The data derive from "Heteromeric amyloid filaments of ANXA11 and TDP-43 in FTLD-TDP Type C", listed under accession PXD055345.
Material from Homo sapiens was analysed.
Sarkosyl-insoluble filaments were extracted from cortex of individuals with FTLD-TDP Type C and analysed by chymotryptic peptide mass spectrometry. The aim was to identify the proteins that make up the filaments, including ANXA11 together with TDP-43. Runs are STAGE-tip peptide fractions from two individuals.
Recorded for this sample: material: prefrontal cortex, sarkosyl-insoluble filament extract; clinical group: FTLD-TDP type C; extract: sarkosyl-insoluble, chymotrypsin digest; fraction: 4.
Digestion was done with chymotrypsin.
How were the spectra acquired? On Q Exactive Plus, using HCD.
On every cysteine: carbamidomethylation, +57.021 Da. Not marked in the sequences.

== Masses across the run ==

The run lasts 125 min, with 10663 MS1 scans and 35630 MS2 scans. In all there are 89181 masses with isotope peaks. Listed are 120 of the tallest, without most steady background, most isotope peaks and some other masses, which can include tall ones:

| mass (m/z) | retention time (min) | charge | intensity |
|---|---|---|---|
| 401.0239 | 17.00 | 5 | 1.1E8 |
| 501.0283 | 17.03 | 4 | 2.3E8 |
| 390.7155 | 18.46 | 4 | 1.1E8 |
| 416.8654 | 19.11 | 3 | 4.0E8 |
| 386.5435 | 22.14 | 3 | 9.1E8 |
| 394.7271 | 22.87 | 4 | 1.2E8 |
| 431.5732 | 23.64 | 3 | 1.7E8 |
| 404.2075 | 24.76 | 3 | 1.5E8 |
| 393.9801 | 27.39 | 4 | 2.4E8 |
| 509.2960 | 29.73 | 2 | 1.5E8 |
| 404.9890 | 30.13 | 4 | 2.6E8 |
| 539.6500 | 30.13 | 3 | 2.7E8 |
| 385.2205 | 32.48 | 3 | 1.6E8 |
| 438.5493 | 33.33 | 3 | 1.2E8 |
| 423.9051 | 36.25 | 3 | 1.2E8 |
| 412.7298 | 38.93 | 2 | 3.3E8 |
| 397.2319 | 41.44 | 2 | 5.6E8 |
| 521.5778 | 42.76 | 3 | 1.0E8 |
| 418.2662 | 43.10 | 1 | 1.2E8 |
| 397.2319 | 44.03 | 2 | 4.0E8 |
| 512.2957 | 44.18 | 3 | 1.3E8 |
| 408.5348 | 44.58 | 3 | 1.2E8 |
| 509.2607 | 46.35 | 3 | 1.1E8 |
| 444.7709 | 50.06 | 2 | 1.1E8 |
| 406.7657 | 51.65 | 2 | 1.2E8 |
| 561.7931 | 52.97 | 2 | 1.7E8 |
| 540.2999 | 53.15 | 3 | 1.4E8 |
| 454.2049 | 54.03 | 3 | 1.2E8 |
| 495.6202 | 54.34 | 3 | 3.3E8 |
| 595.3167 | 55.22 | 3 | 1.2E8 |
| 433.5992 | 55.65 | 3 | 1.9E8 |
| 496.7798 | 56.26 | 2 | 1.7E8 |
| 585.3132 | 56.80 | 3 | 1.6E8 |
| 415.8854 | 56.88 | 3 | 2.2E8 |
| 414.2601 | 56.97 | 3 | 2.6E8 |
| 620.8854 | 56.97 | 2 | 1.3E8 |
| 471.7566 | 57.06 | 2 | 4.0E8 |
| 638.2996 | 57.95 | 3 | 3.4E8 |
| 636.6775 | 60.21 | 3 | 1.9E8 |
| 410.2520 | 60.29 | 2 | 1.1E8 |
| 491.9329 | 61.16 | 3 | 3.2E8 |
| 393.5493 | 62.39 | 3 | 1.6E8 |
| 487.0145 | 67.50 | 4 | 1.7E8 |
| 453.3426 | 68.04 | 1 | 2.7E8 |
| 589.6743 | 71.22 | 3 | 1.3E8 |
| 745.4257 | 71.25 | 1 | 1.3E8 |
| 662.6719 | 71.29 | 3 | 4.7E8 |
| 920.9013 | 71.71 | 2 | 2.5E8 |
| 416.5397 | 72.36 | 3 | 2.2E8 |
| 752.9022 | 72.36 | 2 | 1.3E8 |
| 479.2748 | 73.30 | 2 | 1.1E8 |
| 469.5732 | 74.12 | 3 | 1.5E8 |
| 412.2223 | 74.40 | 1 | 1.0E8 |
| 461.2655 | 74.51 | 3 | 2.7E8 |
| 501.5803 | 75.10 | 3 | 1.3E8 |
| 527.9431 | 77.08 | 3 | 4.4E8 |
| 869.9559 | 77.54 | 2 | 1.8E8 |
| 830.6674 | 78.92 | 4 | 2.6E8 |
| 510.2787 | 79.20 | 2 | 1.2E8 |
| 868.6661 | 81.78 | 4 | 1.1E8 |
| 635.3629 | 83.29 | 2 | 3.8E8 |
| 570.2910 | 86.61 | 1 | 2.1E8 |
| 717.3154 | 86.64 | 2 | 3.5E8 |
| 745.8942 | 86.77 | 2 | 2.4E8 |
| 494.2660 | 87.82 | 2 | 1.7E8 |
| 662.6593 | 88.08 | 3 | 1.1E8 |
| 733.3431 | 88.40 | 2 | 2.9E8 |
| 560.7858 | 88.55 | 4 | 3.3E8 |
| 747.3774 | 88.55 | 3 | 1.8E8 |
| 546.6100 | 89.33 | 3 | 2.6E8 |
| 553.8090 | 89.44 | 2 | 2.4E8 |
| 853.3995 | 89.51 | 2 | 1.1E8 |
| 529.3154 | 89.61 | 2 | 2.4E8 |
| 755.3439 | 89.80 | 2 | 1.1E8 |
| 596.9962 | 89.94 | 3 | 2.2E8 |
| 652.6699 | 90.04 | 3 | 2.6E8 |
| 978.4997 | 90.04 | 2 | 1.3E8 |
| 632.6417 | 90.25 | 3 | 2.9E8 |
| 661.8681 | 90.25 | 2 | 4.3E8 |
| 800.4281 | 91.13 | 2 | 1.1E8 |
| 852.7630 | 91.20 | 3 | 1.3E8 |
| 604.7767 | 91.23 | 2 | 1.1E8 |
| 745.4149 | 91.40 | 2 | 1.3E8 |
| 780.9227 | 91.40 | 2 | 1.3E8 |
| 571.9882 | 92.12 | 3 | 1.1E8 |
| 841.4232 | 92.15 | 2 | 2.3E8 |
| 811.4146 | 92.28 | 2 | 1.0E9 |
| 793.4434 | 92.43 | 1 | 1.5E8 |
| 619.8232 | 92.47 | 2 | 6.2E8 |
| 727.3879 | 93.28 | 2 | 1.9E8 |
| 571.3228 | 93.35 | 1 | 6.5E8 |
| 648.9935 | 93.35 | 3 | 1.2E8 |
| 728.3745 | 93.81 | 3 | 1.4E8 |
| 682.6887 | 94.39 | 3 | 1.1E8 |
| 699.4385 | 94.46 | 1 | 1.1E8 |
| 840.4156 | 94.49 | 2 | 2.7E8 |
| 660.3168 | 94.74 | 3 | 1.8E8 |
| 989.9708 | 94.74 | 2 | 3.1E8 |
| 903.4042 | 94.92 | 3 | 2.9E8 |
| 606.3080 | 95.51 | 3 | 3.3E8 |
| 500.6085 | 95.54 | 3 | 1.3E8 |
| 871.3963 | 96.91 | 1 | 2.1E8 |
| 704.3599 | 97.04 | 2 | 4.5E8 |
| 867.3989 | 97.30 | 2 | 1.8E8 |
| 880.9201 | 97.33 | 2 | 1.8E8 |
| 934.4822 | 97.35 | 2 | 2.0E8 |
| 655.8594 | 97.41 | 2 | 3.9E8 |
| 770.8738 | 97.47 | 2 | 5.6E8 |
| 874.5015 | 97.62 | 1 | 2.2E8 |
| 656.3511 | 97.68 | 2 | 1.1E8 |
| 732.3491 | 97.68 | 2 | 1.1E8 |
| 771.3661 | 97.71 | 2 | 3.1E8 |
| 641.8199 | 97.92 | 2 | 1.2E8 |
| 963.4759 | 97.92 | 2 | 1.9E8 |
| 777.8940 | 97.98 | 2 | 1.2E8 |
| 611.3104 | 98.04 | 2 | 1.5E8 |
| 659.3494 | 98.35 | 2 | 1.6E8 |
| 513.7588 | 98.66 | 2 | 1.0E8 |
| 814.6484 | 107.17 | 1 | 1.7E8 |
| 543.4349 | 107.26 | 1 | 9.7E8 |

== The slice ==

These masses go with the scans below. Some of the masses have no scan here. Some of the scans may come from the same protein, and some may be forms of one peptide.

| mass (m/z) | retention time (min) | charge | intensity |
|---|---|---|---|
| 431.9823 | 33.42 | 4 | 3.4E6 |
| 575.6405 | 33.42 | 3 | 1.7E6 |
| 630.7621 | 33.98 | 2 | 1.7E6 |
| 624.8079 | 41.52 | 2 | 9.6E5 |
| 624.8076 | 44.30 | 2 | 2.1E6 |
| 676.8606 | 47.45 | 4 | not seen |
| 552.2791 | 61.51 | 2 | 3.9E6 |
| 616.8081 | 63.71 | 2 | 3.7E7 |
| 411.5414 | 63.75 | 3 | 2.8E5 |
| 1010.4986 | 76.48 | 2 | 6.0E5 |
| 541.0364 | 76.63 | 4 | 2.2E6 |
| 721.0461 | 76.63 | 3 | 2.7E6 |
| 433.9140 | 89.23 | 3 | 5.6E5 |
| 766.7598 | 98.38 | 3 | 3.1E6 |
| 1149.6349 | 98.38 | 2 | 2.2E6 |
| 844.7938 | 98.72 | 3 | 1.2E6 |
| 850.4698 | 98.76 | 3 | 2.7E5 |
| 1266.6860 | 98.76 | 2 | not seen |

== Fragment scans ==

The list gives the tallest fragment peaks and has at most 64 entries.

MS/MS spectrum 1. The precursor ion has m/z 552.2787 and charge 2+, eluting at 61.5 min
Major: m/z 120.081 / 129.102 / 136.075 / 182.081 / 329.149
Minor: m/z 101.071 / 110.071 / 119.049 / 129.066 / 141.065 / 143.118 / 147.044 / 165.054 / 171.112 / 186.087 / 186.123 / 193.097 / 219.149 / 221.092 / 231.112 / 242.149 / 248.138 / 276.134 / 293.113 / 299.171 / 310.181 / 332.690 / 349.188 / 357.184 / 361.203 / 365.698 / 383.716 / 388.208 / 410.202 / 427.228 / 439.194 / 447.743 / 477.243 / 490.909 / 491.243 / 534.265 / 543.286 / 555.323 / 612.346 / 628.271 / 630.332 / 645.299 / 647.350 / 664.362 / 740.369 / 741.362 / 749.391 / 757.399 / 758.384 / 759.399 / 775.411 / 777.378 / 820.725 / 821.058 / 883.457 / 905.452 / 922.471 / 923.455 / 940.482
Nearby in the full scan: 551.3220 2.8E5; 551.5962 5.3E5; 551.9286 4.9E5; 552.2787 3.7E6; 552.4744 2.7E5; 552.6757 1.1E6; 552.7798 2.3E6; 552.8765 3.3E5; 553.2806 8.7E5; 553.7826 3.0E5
Assignment: YGKQGIQFY
Estimated probability: 0.99
Protein: Methylmalonate-semialdehyde/malonate-semialdehyde dehydrogenase [acylating], mitochondrial (ALDH6A1, Q02252)
Fragment matches: 101.071 immonium Q, 120.081 immonium F, 136.075 immonium Y, 143.118 internal GI-CO, 171.112 internal GI, 182.081 y1, 186.087 internal QG, 186.123 internal GK, 193.097 a2, 221.092 b2, 242.149 internal IQ, 248.138 internal QF-CO, 276.134 internal QF, 299.171 internal QGI, 329.149 y2, 349.188 b3, 388.208 b7²⁺, 427.228 internal QGIQ, 439.194 y3-H2O, 477.243 b4, 534.265 b5, 630.332 b6-NH3, 647.350 b6, 757.399 b7-H2O, 758.384 b7-NH3, 775.411 b7, 883.457 y7, 905.452 b8-NH3, 922.471 b8, 923.455 y8-NH3, 940.482 y8

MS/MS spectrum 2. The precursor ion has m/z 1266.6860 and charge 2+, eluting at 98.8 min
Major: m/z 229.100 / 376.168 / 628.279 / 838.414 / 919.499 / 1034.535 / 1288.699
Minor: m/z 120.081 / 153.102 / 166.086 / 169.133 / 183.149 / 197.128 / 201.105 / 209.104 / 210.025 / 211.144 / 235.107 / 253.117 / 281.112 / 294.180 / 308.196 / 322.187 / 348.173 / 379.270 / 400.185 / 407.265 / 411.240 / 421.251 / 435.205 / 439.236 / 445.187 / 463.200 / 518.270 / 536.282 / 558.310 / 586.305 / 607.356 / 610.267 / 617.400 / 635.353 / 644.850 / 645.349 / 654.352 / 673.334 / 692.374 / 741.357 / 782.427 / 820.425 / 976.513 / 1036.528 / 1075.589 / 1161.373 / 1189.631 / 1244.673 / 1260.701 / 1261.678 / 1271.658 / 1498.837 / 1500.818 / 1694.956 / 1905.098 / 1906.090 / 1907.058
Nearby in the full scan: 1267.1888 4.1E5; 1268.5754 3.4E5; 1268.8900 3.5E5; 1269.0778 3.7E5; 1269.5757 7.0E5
Assignment: AHLVDVGQVGVNVPIPVPLPMFSF
Estimated probability: 0.99
Protein: Methylmalonate-semialdehyde/malonate-semialdehyde dehydrogenase [acylating], mitochondrial (ALDH6A1, Q02252)
Fragment matches: 120.081 immonium F, 166.086 y1, 169.133 internal VP-CO, 183.149 internal PI-CO, 197.128 internal VP, 201.105 internal PM-CO, 209.104 b2, 211.144 internal PI, 229.100 internal PM, 235.107 y2-H2O, 253.117 y2, 294.180 internal PVP, 308.196 internal PIP, 322.187 b3, 376.168 internal PMF, 400.185 y3, 407.265 internal VPIP, 421.251 b4, 439.236 internal PLPM, 463.200 internal PMFS, 518.270 b5-H2O, 536.282 b5, 586.305 internal PLPMF, 607.356 a6, 610.267 y5-H2O, 617.400 internal PIPVPL, 628.279 y5, 635.353 b6, 644.850 b13²⁺, 645.349 b13²⁺+i, 673.334 internal PLPMFS, 692.374 b7, 741.357 y6, 820.425 b8, 838.414 y7, 919.499 b9, 976.513 b10, 1034.535 y9, 1075.589 b11, 1189.631 b12, 1244.673 y11, 1260.701 a13, 1288.699 b13, 1498.837 b15, 1694.956 b17, 1905.098 b19, 1906.090 b19+i

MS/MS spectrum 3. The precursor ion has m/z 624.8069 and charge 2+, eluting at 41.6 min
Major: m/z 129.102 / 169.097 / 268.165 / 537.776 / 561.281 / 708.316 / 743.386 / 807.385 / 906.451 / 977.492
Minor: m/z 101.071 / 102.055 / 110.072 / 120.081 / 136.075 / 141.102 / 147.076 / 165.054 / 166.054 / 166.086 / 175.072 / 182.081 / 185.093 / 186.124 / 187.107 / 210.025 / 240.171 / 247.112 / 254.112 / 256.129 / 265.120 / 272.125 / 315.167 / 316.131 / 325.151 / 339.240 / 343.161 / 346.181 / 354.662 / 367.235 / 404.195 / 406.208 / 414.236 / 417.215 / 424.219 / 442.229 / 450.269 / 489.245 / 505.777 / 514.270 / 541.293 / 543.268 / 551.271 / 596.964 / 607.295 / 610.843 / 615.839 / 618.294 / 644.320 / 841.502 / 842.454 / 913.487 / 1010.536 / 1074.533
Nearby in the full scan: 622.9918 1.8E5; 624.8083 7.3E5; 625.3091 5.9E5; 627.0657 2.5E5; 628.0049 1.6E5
Assignment: SSPAVVM(+15.99)PTMGR
Estimated probability: 0.99
Protein: Methylmalonate-semialdehyde/malonate-semialdehyde dehydrogenase [acylating], mitochondrial (ALDH6A1, Q02252)
Fragment matches: 141.102 internal PA-CO, 147.076 a2, 169.097 internal PA, 175.072 b2, 185.093 internal SP, 247.112 internal VM(+15.99), 254.112 b3-H2O, 256.129 internal SPA, 268.165 internal PAV, 272.125 b3, 315.167 a4, 325.151 b4-H2O, 343.161 b4, 346.181 internal VVM(+15.99), 354.662 y6²⁺, 367.235 internal PAVV, 404.195 y7²⁺, 414.236 a5, 417.215 internal AVVM(+15.99), 424.219 b5-H2O, 442.229 b5, 489.245 y9²⁺, 505.777 y10-CH4SO²⁺, 514.270 internal PAVVM(+15.99), 537.776 y10²⁺, 541.293 b6, 543.268 y5-H2O, 561.281 y5, 644.320 y6-CH4SO, 708.316 y6, 743.386 y7-CH4SO, 807.385 y7, 842.454 y8-CH4SO, 906.451 y8, 913.487 y9-CH4SO, 977.492 y9, 1074.533 y10

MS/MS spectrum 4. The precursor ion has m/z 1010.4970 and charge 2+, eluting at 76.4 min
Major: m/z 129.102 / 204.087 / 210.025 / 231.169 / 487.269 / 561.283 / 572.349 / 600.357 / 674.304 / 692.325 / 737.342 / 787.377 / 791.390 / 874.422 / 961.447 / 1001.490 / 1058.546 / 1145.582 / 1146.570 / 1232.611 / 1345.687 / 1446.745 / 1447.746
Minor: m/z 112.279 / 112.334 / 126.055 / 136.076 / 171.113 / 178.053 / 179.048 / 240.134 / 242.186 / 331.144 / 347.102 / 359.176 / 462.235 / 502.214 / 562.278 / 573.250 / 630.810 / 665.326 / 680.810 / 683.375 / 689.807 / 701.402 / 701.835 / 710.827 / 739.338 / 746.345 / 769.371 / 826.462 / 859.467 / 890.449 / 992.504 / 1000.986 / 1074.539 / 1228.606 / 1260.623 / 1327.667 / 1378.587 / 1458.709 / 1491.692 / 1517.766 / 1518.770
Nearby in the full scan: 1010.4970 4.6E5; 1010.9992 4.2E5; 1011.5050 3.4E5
Assignment: KEEDATLSSPAVVMPTMGR as its M+1 isotope
Estimated probability: 0.99
Protein: Methylmalonate-semialdehyde/malonate-semialdehyde dehydrogenase [acylating], mitochondrial (ALDH6A1, Q02252)
Fragment matches: 171.113 internal AV, 240.134 b2-H2O, 502.214 b4, 561.283 y5, 573.250 b5, 674.304 b6, 692.325 y6, 769.371 b7-H2O, 787.377 b7, 791.390 y7, 874.422 b8, 890.449 y8, 961.447 b9, 1000.986 prec-H2O²⁺, 1001.490 prec-NH3²⁺, 1058.546 y10, 1145.582 y11, 1228.606 b12, 1232.611 y12, 1327.667 b13, 1345.687 y13, 1446.745 y14, 1447.746 y14+i, 1458.709 b14, 1517.766 y15, 1518.770 y15+i

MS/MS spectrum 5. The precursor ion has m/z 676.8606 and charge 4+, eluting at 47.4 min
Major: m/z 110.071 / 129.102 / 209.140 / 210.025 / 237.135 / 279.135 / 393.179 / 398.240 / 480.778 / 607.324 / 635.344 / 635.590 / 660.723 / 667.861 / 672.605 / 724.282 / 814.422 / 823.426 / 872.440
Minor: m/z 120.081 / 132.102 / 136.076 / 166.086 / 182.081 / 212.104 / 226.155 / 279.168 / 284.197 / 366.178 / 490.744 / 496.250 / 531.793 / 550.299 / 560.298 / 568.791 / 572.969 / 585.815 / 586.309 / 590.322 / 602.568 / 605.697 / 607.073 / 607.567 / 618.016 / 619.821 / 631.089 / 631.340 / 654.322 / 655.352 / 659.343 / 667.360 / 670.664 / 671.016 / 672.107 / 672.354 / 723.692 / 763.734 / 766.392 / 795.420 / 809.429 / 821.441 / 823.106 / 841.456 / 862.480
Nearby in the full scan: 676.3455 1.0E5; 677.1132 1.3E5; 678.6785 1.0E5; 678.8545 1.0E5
Assignment: HVENEDKKGVQLQTHPNVDKKLF as its M+1 isotope
Estimated probability: 0.99
Protein: Coatomer subunit delta (ARCN1, P48444)
Fragment matches: 110.071 immonium H, 120.081 immonium F, 166.086 y1, 209.140 a2, 237.135 b2, 279.168 y2, 366.178 b3, 398.240 internal GVQL, 480.778 y8²⁺, 490.744 b8²⁺, 568.791 b10²⁺, 618.016 y16³⁺, 655.352 y11-NH3²⁺, 660.723 y17³⁺, 672.107 prec-H2O⁴⁺, 672.354 prec-NH3⁴⁺, 672.605 prec-NH3⁴⁺+i, 723.692 b19³⁺, 724.282 b6, 766.392 b20³⁺, 823.106 y21³⁺, 862.480 y15²⁺, 872.440 b15²⁺

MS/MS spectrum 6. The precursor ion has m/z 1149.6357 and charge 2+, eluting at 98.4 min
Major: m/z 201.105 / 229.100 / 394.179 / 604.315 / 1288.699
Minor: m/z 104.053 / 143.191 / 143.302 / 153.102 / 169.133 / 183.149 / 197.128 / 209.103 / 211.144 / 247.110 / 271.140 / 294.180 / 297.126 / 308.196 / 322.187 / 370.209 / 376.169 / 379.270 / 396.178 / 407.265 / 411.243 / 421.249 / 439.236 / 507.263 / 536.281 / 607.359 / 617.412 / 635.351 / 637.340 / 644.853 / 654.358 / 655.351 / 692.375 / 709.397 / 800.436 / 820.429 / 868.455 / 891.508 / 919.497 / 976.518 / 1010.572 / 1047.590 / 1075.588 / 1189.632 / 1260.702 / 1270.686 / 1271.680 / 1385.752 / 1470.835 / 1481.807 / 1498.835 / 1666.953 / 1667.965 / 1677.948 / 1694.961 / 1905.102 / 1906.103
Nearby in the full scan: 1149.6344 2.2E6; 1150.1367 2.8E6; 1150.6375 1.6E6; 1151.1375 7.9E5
Relative to scan 2, the neutral mass is about 234.10 Da lighter. Shared peaks include that scan's b10, b11, b12, b13, b13²⁺, b15, b17 and b19. Shifted by that mass: that scan's y5 to 394.179 (y3 here), y6 to 507.263 (y4 here), y7 to 604.315 (y5 here), y9 to 800.436 (y7 here), y11 to 1010.572 (y9 here).
Assignment: AHLVDVGQVGVNVPIPVPLPMF
Estimated probability: 0.99
Protein: Methylmalonate-semialdehyde/malonate-semialdehyde dehydrogenase [acylating], mitochondrial (ALDH6A1, Q02252)
Fragment matches: 104.053 immonium M, 169.133 internal VP-CO, 183.149 internal PI-CO, 197.128 internal VP, 201.105 internal PM-CO, 209.103 b2, 211.144 internal PI, 229.100 internal PM, 271.140 internal GVN, 294.180 internal PVP, 297.126 y2, 308.196 internal PIP, 322.187 b3, 370.209 internal VGVN, 376.169 y3-H2O, 394.179 y3, 407.265 internal VPIP, 439.236 internal PLPM, 507.263 y4, 536.281 b5, 604.315 y5, 607.359 a6, 635.351 b6, 644.853 b13²⁺, 692.375 b7, 800.436 y7, 820.429 b8, 891.508 a9, 919.497 b9, 976.518 b10, 1010.572 y9, 1047.590 a11, 1075.588 b11, 1189.632 b12, 1260.702 a13, 1270.686 b13-H2O, 1271.680 b13-NH3, 1288.699 b13, 1385.752 b14, 1470.835 a15, 1481.807 b15-NH3, 1498.835 b15, 1666.953 a17, 1667.965 a17+i, 1694.961 b17, 1905.102 b19, 1906.103 b19+i

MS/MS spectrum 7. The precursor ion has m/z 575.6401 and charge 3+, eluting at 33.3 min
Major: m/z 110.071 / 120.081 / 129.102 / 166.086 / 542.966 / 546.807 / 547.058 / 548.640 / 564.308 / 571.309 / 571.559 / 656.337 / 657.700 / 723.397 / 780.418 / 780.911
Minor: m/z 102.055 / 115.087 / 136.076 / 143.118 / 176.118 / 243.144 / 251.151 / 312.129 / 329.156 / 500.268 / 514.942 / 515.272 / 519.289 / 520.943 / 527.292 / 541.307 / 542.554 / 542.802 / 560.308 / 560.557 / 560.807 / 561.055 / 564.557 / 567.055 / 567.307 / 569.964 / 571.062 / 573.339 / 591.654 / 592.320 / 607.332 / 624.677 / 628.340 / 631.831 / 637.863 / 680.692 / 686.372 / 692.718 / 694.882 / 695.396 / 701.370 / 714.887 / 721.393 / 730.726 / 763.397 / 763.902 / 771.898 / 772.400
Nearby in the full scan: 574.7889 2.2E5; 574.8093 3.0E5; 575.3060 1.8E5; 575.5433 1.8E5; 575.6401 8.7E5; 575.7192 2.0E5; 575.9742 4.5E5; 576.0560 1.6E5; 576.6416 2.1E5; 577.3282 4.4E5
Assignment: DGRKIKVKGYENGNF
Estimated probability: 0.90
Protein: Methylmalonate-semialdehyde/malonate-semialdehyde dehydrogenase [acylating], mitochondrial (ALDH6A1, Q02252)
Fragment matches: 102.055 immonium E, 120.081 immonium F, 136.076 immonium Y, 166.086 y1, 312.129 b3-NH3, 329.156 b3, 569.964 prec-NH3³⁺, 573.339 b10²⁺, 637.863 b11²⁺, 686.372 b12-NH3²⁺, 694.882 b12²⁺, 714.887 b13-NH3²⁺, 723.397 b13²⁺, 771.898 b14-NH3²⁺, 772.400 b14-NH3²⁺+i, 780.418 b14²⁺

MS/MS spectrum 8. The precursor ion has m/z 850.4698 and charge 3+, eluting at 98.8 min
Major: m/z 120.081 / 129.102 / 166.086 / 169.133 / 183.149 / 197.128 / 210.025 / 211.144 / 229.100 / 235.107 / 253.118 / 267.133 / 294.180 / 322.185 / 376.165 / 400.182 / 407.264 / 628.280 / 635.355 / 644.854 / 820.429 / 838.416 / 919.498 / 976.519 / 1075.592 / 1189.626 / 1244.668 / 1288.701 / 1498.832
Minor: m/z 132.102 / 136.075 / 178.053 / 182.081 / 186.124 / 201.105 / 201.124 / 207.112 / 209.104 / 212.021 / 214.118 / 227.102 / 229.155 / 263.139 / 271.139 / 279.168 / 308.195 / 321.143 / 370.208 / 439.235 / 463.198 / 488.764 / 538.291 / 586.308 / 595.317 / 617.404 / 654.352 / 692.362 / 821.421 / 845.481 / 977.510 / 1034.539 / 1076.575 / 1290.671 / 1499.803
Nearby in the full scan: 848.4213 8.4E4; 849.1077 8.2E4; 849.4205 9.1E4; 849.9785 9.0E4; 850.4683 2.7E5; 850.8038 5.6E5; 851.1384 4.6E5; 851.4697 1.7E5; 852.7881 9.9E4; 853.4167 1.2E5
Assignment: AHLVDVGQVGVNVP(+15.99)IPVPLPMFSF as its M+1 isotope
Estimated probability: 0.55
Lower-ranked matches: AHLVDVGQVGVNVPIP(+15.99)VPLPMFSF as its M+1 isotope (0.35)
Positional isomers that this scan does not fully resolve.
Protein: Methylmalonate-semialdehyde/malonate-semialdehyde dehydrogenase [acylating], mitochondrial (ALDH6A1, Q02252)
Fragment matches (top candidate): 120.081 immonium F, 166.086 y1, 169.133 internal PV-CO, 183.149 internal IP-CO, 186.124 internal VN-CO, 197.128 internal PV, 201.105 internal PM-CO, 209.104 b2, 211.144 internal IP, 214.118 internal VN, 229.100 internal PM, 235.107 y2-H2O, 253.118 y2, 271.139 internal GVN, 294.180 internal PVP, 308.195 internal PLP, 322.185 b3, 370.208 internal VGVN, 376.165 internal PMF, 400.182 y3, 407.264 internal IPVP, 439.235 internal PLPM, 463.198 internal PMFS, 488.764 b10²⁺, 538.291 b11²⁺, 586.308 b12-H2O²⁺, 595.317 b12²⁺, 628.280 y5, 635.355 b6, 644.854 b13²⁺, 820.429 b8, 838.416 y7, 919.498 b9, 976.519 b10, 1034.539 y9, 1075.592 b11, 1189.626 b12, 1288.701 b13

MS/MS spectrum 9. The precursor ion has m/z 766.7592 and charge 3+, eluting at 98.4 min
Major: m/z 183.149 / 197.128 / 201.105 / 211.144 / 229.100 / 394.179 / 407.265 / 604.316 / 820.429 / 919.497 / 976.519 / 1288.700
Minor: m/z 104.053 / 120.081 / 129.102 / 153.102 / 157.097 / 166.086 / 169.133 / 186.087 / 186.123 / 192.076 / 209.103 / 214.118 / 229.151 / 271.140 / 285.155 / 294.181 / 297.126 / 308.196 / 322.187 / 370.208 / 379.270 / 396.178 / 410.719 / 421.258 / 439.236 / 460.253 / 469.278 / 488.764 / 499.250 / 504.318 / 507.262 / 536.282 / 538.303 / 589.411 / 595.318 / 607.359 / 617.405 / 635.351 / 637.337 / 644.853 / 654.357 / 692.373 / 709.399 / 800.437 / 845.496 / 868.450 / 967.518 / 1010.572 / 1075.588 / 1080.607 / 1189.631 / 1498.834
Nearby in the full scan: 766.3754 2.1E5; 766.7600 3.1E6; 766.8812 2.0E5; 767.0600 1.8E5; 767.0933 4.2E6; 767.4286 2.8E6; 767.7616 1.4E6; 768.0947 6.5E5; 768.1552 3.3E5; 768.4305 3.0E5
Same neutral mass as scan 6, at another charge and at about the same time. Recurring here: scan 6's b13²⁺, b15, y2, y3, y4, y5, y7 and y9.
Assignment: AHLVDVGQVGVNVPIPVPLPMF
Estimated probability: 0.99
Protein: Methylmalonate-semialdehyde/malonate-semialdehyde dehydrogenase [acylating], mitochondrial (ALDH6A1, Q02252)
Fragment matches: 104.053 immonium M, 120.081 immonium F, 129.102 internal VG-CO, 157.097 internal VG, 166.086 y1, 169.133 internal VP-CO, 183.149 internal PI-CO, 186.087 internal GQ, 186.123 internal VN-CO, 197.128 internal VP, 201.105 internal PM-CO, 209.103 b2, 211.144 internal PI, 214.118 internal VN, 229.100 internal PM, 271.140 internal GVN, 285.155 internal VGQ, 294.181 internal PVP, 297.126 y2, 308.196 internal PIP, 322.187 b3, 370.208 internal VGVN, 394.179 y3, 407.265 internal VPIP, 410.719 b8²⁺, 421.258 b4, 439.236 internal PLPM, 460.253 b9²⁺, 488.764 b10²⁺, 504.318 internal PIPVP, 507.262 y4, 536.282 b5, 538.303 b11²⁺, 595.318 b12²⁺, 604.316 y5, 607.359 a6, 617.405 internal PIPVPL, 635.351 b6, 644.853 b13²⁺, 692.373 b7, 800.437 y7, 820.429 b8, 919.497 b9, 976.519 b10, 1010.572 y9, 1075.588 b11, 1189.631 b12, 1288.700 b13, 1498.834 b15

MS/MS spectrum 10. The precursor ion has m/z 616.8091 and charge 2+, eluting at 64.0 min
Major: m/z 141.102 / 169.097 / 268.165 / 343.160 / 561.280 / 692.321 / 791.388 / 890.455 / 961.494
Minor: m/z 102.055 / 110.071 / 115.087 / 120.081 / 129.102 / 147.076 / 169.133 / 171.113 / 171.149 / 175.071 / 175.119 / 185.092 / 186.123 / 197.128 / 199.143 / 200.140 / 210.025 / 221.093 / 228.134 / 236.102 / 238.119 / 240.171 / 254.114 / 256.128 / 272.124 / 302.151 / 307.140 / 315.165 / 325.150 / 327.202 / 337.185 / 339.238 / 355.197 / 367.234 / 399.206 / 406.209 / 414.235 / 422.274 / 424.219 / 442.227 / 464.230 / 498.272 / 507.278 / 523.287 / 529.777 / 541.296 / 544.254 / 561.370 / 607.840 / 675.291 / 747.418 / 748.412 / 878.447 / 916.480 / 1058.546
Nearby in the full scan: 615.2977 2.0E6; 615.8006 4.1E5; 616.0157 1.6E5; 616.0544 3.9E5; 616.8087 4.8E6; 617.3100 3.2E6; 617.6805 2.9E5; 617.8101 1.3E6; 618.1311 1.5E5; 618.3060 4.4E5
Against scan 3, this peptide measures about 16.00 Da lighter. Shared peaks include that scan's b2, b3, b4, b5, b6 and y5. Moved by the same mass: scan 3's y6 to 692.321, y7 to 791.388, y8 to 890.455, y9 to 961.494, y10 to 1058.546.
Assignment: SSPAVVMPTMGR
Estimated probability: 0.99
Protein: Methylmalonate-semialdehyde/malonate-semialdehyde dehydrogenase [acylating], mitochondrial (ALDH6A1, Q02252)
Fragment matches: 141.102 internal PA-CO, 147.076 a2, 169.097 internal PA, 171.113 internal AV, 171.149 internal VV-CO, 175.071 b2, 175.119 y1, 185.092 internal SP, 199.143 internal VV, 238.119 internal SPA-H2O, 254.114 b3-H2O, 256.128 internal SPA, 268.165 internal PAV, 272.124 b3, 315.165 a4, 325.150 b4-H2O, 343.160 b4, 355.197 internal SPAV, 367.234 internal PAVV, 414.235 a5, 424.219 b5-H2O, 442.227 b5, 464.230 y4, 498.272 internal PAVVM, 523.287 b6-H2O, 529.777 y10²⁺, 541.296 b6, 544.254 y5-NH3, 561.280 y5, 675.291 y6-NH3, 692.321 y6, 791.388 y7, 890.455 y8, 961.494 y9, 1058.546 y10

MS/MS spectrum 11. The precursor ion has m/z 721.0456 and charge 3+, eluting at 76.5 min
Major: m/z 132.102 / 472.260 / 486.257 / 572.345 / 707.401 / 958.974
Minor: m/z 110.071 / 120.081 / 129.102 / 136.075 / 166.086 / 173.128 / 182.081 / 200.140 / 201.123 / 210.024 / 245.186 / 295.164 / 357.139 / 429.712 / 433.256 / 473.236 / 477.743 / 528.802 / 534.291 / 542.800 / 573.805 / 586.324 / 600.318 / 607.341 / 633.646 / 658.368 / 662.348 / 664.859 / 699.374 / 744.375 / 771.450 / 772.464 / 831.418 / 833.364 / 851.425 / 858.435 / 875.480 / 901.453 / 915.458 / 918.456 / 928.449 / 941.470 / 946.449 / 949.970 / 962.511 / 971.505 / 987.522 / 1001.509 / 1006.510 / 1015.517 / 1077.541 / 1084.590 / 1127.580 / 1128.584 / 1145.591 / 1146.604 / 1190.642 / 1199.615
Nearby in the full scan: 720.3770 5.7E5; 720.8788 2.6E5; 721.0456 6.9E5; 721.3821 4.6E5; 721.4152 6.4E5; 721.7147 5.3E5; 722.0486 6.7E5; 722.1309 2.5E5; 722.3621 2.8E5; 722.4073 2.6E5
Assignment: AKERVCNLIDSGTKEGASIL
Estimated probability: 0.99
Protein: Methylmalonate-semialdehyde/malonate-semialdehyde dehydrogenase [acylating], mitochondrial (ALDH6A1, Q02252)
Fragment matches: 132.102 y1, 200.140 b2, 245.186 y2, 429.712 b7²⁺, 477.743 b8-NH3²⁺, 486.257 b8²⁺, 534.291 b9-NH3²⁺, 542.800 b9²⁺, 600.318 b10²⁺, 744.375 b6, 851.425 b15²⁺, 875.480 y9, 915.458 b17²⁺, 949.970 b18-H2O²⁺, 958.974 b18²⁺, 962.511 y10, 971.505 b8, 1006.510 b19-H2O²⁺, 1015.517 b19²⁺, 1077.541 y11, 1084.590 b9, 1199.615 b10

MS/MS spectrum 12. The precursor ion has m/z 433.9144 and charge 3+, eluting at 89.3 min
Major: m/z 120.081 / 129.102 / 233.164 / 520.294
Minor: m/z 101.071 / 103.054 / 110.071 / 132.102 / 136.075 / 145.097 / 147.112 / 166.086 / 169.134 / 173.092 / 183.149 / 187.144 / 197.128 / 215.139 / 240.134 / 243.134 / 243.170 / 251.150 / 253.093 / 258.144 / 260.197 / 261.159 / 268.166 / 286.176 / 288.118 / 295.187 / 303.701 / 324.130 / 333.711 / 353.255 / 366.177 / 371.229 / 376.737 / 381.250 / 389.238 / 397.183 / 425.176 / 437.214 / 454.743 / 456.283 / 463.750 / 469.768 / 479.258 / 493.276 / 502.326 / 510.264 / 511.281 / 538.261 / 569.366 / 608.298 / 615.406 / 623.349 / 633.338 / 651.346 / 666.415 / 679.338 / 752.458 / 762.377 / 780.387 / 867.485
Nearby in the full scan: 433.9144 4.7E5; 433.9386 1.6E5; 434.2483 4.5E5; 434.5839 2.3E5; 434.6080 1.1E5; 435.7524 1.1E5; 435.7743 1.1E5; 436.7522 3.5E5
Assignment: FITADHLIEKL
Estimated probability: 0.99
Protein: Adenosine 5'-monophosphoramidase HINT3 (HINT3, Q9NQE9)
Fragment matches: 110.071 immonium H, 120.081 immonium F, 132.102 y1, 145.097 internal TA-CO, 173.092 internal TA, 187.144 internal IT-CO, 197.128 internal IT-H2O, 215.139 internal IT, 233.164 a2, 240.134 internal EK-H2O, 243.134 internal IE, 243.170 y2-NH3, 251.150 internal HL, 253.093 internal DH, 258.144 internal EK, 260.197 y2, 261.159 b2, 268.166 internal ITA-H2O, 286.176 internal ITA, 288.118 internal TAD, 324.130 internal ADH, 366.177 internal DHL, 371.229 y3-H2O, 376.737 y6²⁺, 389.238 y3, 425.176 internal TADH, 437.214 internal ADHL, 469.768 y8²⁺, 479.258 internal DHLI, 493.276 internal HLIE, 502.326 y4, 511.281 y9-H2O²⁺, 520.294 y9²⁺, 615.406 y5, 752.458 y6, 867.485 y7

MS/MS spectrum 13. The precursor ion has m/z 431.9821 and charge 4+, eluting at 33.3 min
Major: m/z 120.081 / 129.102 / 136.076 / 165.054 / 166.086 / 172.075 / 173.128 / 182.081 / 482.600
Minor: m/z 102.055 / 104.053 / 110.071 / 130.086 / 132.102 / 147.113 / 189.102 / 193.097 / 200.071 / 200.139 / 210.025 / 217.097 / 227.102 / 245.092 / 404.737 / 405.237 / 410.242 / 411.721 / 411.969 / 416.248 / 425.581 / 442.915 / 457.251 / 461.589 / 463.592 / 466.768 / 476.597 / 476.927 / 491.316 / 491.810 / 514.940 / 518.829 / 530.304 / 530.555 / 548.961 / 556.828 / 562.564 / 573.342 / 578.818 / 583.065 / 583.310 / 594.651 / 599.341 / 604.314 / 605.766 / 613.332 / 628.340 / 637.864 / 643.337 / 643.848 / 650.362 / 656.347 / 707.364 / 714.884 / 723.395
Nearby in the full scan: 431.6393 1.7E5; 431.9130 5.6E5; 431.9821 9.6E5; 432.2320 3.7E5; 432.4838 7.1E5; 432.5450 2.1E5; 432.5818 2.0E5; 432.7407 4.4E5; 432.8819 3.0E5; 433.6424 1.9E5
The same neutral mass as scan 7, at another charge and at about the same time. The peaks in common include scan 7's b10²⁺, b11²⁺, b13²⁺ and y1.
Assignment: DGRKIKVKGYENGNF
Estimated probability: 0.99
Protein: Methylmalonate-semialdehyde/malonate-semialdehyde dehydrogenase [acylating], mitochondrial (ALDH6A1, Q02252)
Fragment matches: 102.055 immonium E, 120.081 immonium F, 136.076 immonium Y, 166.086 y1, 425.581 b11³⁺, 457.251 b4, 463.592 b12³⁺, 482.600 b13³⁺, 491.810 b9²⁺, 573.342 b10²⁺, 637.864 b11²⁺, 714.884 b13-NH3²⁺, 723.395 b13²⁺

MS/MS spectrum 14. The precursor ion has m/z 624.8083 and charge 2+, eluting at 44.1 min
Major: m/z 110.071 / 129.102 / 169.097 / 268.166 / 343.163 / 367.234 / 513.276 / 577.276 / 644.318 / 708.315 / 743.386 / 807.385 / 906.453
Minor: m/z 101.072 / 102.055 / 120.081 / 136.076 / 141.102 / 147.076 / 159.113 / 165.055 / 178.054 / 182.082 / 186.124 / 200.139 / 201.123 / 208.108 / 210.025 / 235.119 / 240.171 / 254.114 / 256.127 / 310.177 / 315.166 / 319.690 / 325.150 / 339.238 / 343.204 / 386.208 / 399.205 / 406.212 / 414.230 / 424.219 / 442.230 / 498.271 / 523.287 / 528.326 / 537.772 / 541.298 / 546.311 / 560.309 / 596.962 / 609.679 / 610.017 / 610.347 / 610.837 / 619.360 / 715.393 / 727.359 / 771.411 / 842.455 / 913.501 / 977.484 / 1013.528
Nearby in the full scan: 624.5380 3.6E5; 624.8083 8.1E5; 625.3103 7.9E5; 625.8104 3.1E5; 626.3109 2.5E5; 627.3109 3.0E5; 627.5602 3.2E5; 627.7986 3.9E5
The same precursor as scan 3, but 2 min later. A modification may sit on another residue here, which would move the fragments between the two sites. Recurring here: that scan's b4, b5, b6, y6, y7, y8, y9 and y10²⁺.
Assignment: SSPAVVMPTM(+15.99)GR
Estimated probability: 0.99
Protein: Methylmalonate-semialdehyde/malonate-semialdehyde dehydrogenase [acylating], mitochondrial (ALDH6A1, Q02252)
Fragment matches: 147.076 a2, 254.114 b3-H2O, 256.127 internal SPA, 268.166 internal PAV, 315.166 a4, 325.150 b4-H2O, 343.163 b4, 367.234 internal PAVV, 424.219 b5-H2O, 442.230 b5, 498.271 internal PAVVM, 513.276 y5-CH4SO, 523.287 b6-H2O, 537.772 y10²⁺, 541.298 b6, 577.276 y5, 644.318 y6-CH4SO, 708.315 y6, 743.386 y7-CH4SO, 807.385 y7, 842.455 y8-CH4SO, 906.453 y8, 977.484 y9

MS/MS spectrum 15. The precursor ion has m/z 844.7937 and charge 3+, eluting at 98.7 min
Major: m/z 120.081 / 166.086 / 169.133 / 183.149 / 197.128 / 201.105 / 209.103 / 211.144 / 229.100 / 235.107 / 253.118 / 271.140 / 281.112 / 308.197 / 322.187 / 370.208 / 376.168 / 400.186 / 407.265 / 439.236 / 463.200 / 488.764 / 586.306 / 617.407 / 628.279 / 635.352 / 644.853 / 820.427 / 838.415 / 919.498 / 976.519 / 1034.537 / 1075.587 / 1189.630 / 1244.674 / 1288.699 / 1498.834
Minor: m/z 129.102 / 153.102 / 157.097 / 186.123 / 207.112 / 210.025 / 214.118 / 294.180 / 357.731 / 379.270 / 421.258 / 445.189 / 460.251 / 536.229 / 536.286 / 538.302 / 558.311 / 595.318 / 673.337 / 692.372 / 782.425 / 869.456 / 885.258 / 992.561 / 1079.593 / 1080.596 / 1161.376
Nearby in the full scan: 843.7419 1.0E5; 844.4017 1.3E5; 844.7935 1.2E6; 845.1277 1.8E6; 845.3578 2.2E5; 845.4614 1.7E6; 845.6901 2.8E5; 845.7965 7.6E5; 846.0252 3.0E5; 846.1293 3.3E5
The same neutral mass as scan 2, in a different charge state and at about the same time. The peaks in common include scan 2's b15, y1, y2, y3, y5, y7, y9 and y11.
Assignment: AHLVDVGQVGVNVPIPVPLPMFSF
Estimated probability: 0.99
Protein: Methylmalonate-semialdehyde/malonate-semialdehyde dehydrogenase [acylating], mitochondrial (ALDH6A1, Q02252)
Fragment matches: 120.081 immonium F, 129.102 internal VG-CO, 157.097 internal VG, 166.086 y1, 169.133 internal VP-CO, 183.149 internal PI-CO, 186.123 internal VN-CO, 197.128 internal VP, 201.105 internal PM-CO, 209.103 b2, 211.144 internal PI, 214.118 internal VN, 229.100 internal PM, 235.107 y2-H2O, 253.118 y2, 271.140 internal GVN, 294.180 internal PVP, 308.197 internal PIP, 322.187 b3, 370.208 internal VGVN, 376.168 internal PMF, 400.186 y3, 407.265 internal VPIP, 421.258 b4, 439.236 internal PLPM, 460.251 b9²⁺, 463.200 internal PMFS, 488.764 b10²⁺, 536.286 b5, 538.302 b11²⁺, 586.306 internal PLPMF, 595.318 b12²⁺, 628.279 y5, 635.352 b6, 644.853 b13²⁺, 673.337 internal PLPMFS, 692.372 b7, 820.427 b8, 838.415 y7, 919.498 b9, 976.519 b10, 1034.537 y9, 1075.587 b11, 1189.630 b12, 1244.674 y11, 1288.699 b13, 1498.834 b15

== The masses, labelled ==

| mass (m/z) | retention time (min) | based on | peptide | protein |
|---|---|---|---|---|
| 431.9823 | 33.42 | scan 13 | DGRKIKVKGYENGNF | ALDH6A1 |
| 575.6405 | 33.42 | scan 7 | DGRKIKVKGYENGNF | ALDH6A1 |
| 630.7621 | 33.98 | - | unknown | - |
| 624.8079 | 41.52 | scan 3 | SSPAVVM(+15.99)PTMGR | ALDH6A1 |
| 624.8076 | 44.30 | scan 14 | SSPAVVMPTM(+15.99)GR | ALDH6A1 |
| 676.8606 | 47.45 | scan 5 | HVENEDKKGVQLQTHPNVDKKLF as its M+1 isotope | ARCN1 |
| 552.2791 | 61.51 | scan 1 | YGKQGIQFY | ALDH6A1 |
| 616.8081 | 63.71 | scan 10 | SSPAVVMPTMGR | ALDH6A1 |
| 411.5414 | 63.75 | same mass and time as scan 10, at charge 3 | SSPAVVMPTMGR | ALDH6A1 |
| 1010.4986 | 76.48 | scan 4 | KEEDATLSSPAVVMPTMGR as its M+1 isotope | ALDH6A1 |
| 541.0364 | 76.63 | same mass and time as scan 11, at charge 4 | AKERVCNLIDSGTKEGASIL | ALDH6A1 |
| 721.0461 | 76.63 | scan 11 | AKERVCNLIDSGTKEGASIL | ALDH6A1 |
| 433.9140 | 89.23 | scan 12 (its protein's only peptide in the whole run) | FITADHLIEKL | HINT3 (rests on one peptide) |
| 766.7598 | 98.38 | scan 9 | AHLVDVGQVGVNVPIPVPLPMF | ALDH6A1 |
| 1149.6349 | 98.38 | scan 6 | AHLVDVGQVGVNVPIPVPLPMF | ALDH6A1 |
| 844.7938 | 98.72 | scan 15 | AHLVDVGQVGVNVPIPVPLPMFSF | ALDH6A1 |
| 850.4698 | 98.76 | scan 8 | AHLVDVGQVGVNVP(+15.99)IPVPLPMFSF as its M+1 isotope (site uncertain) | ALDH6A1 |
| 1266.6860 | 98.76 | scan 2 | AHLVDVGQVGVNVPIPVPLPMFSF | ALDH6A1 |

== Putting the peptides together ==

- Scans 1, 2, 3, 4, 6, 7, 8, 9, 10, 11, 13, 14 and 15: 7 peptides of Methylmalonate-semialdehyde/malonate-semialdehyde dehydrogenase [acylating], mitochondrial (ALDH6A1, Q02252). These scans cover residues 363-382, 384-398, 461-484, 498-506 and 517-535 of its 535 residues.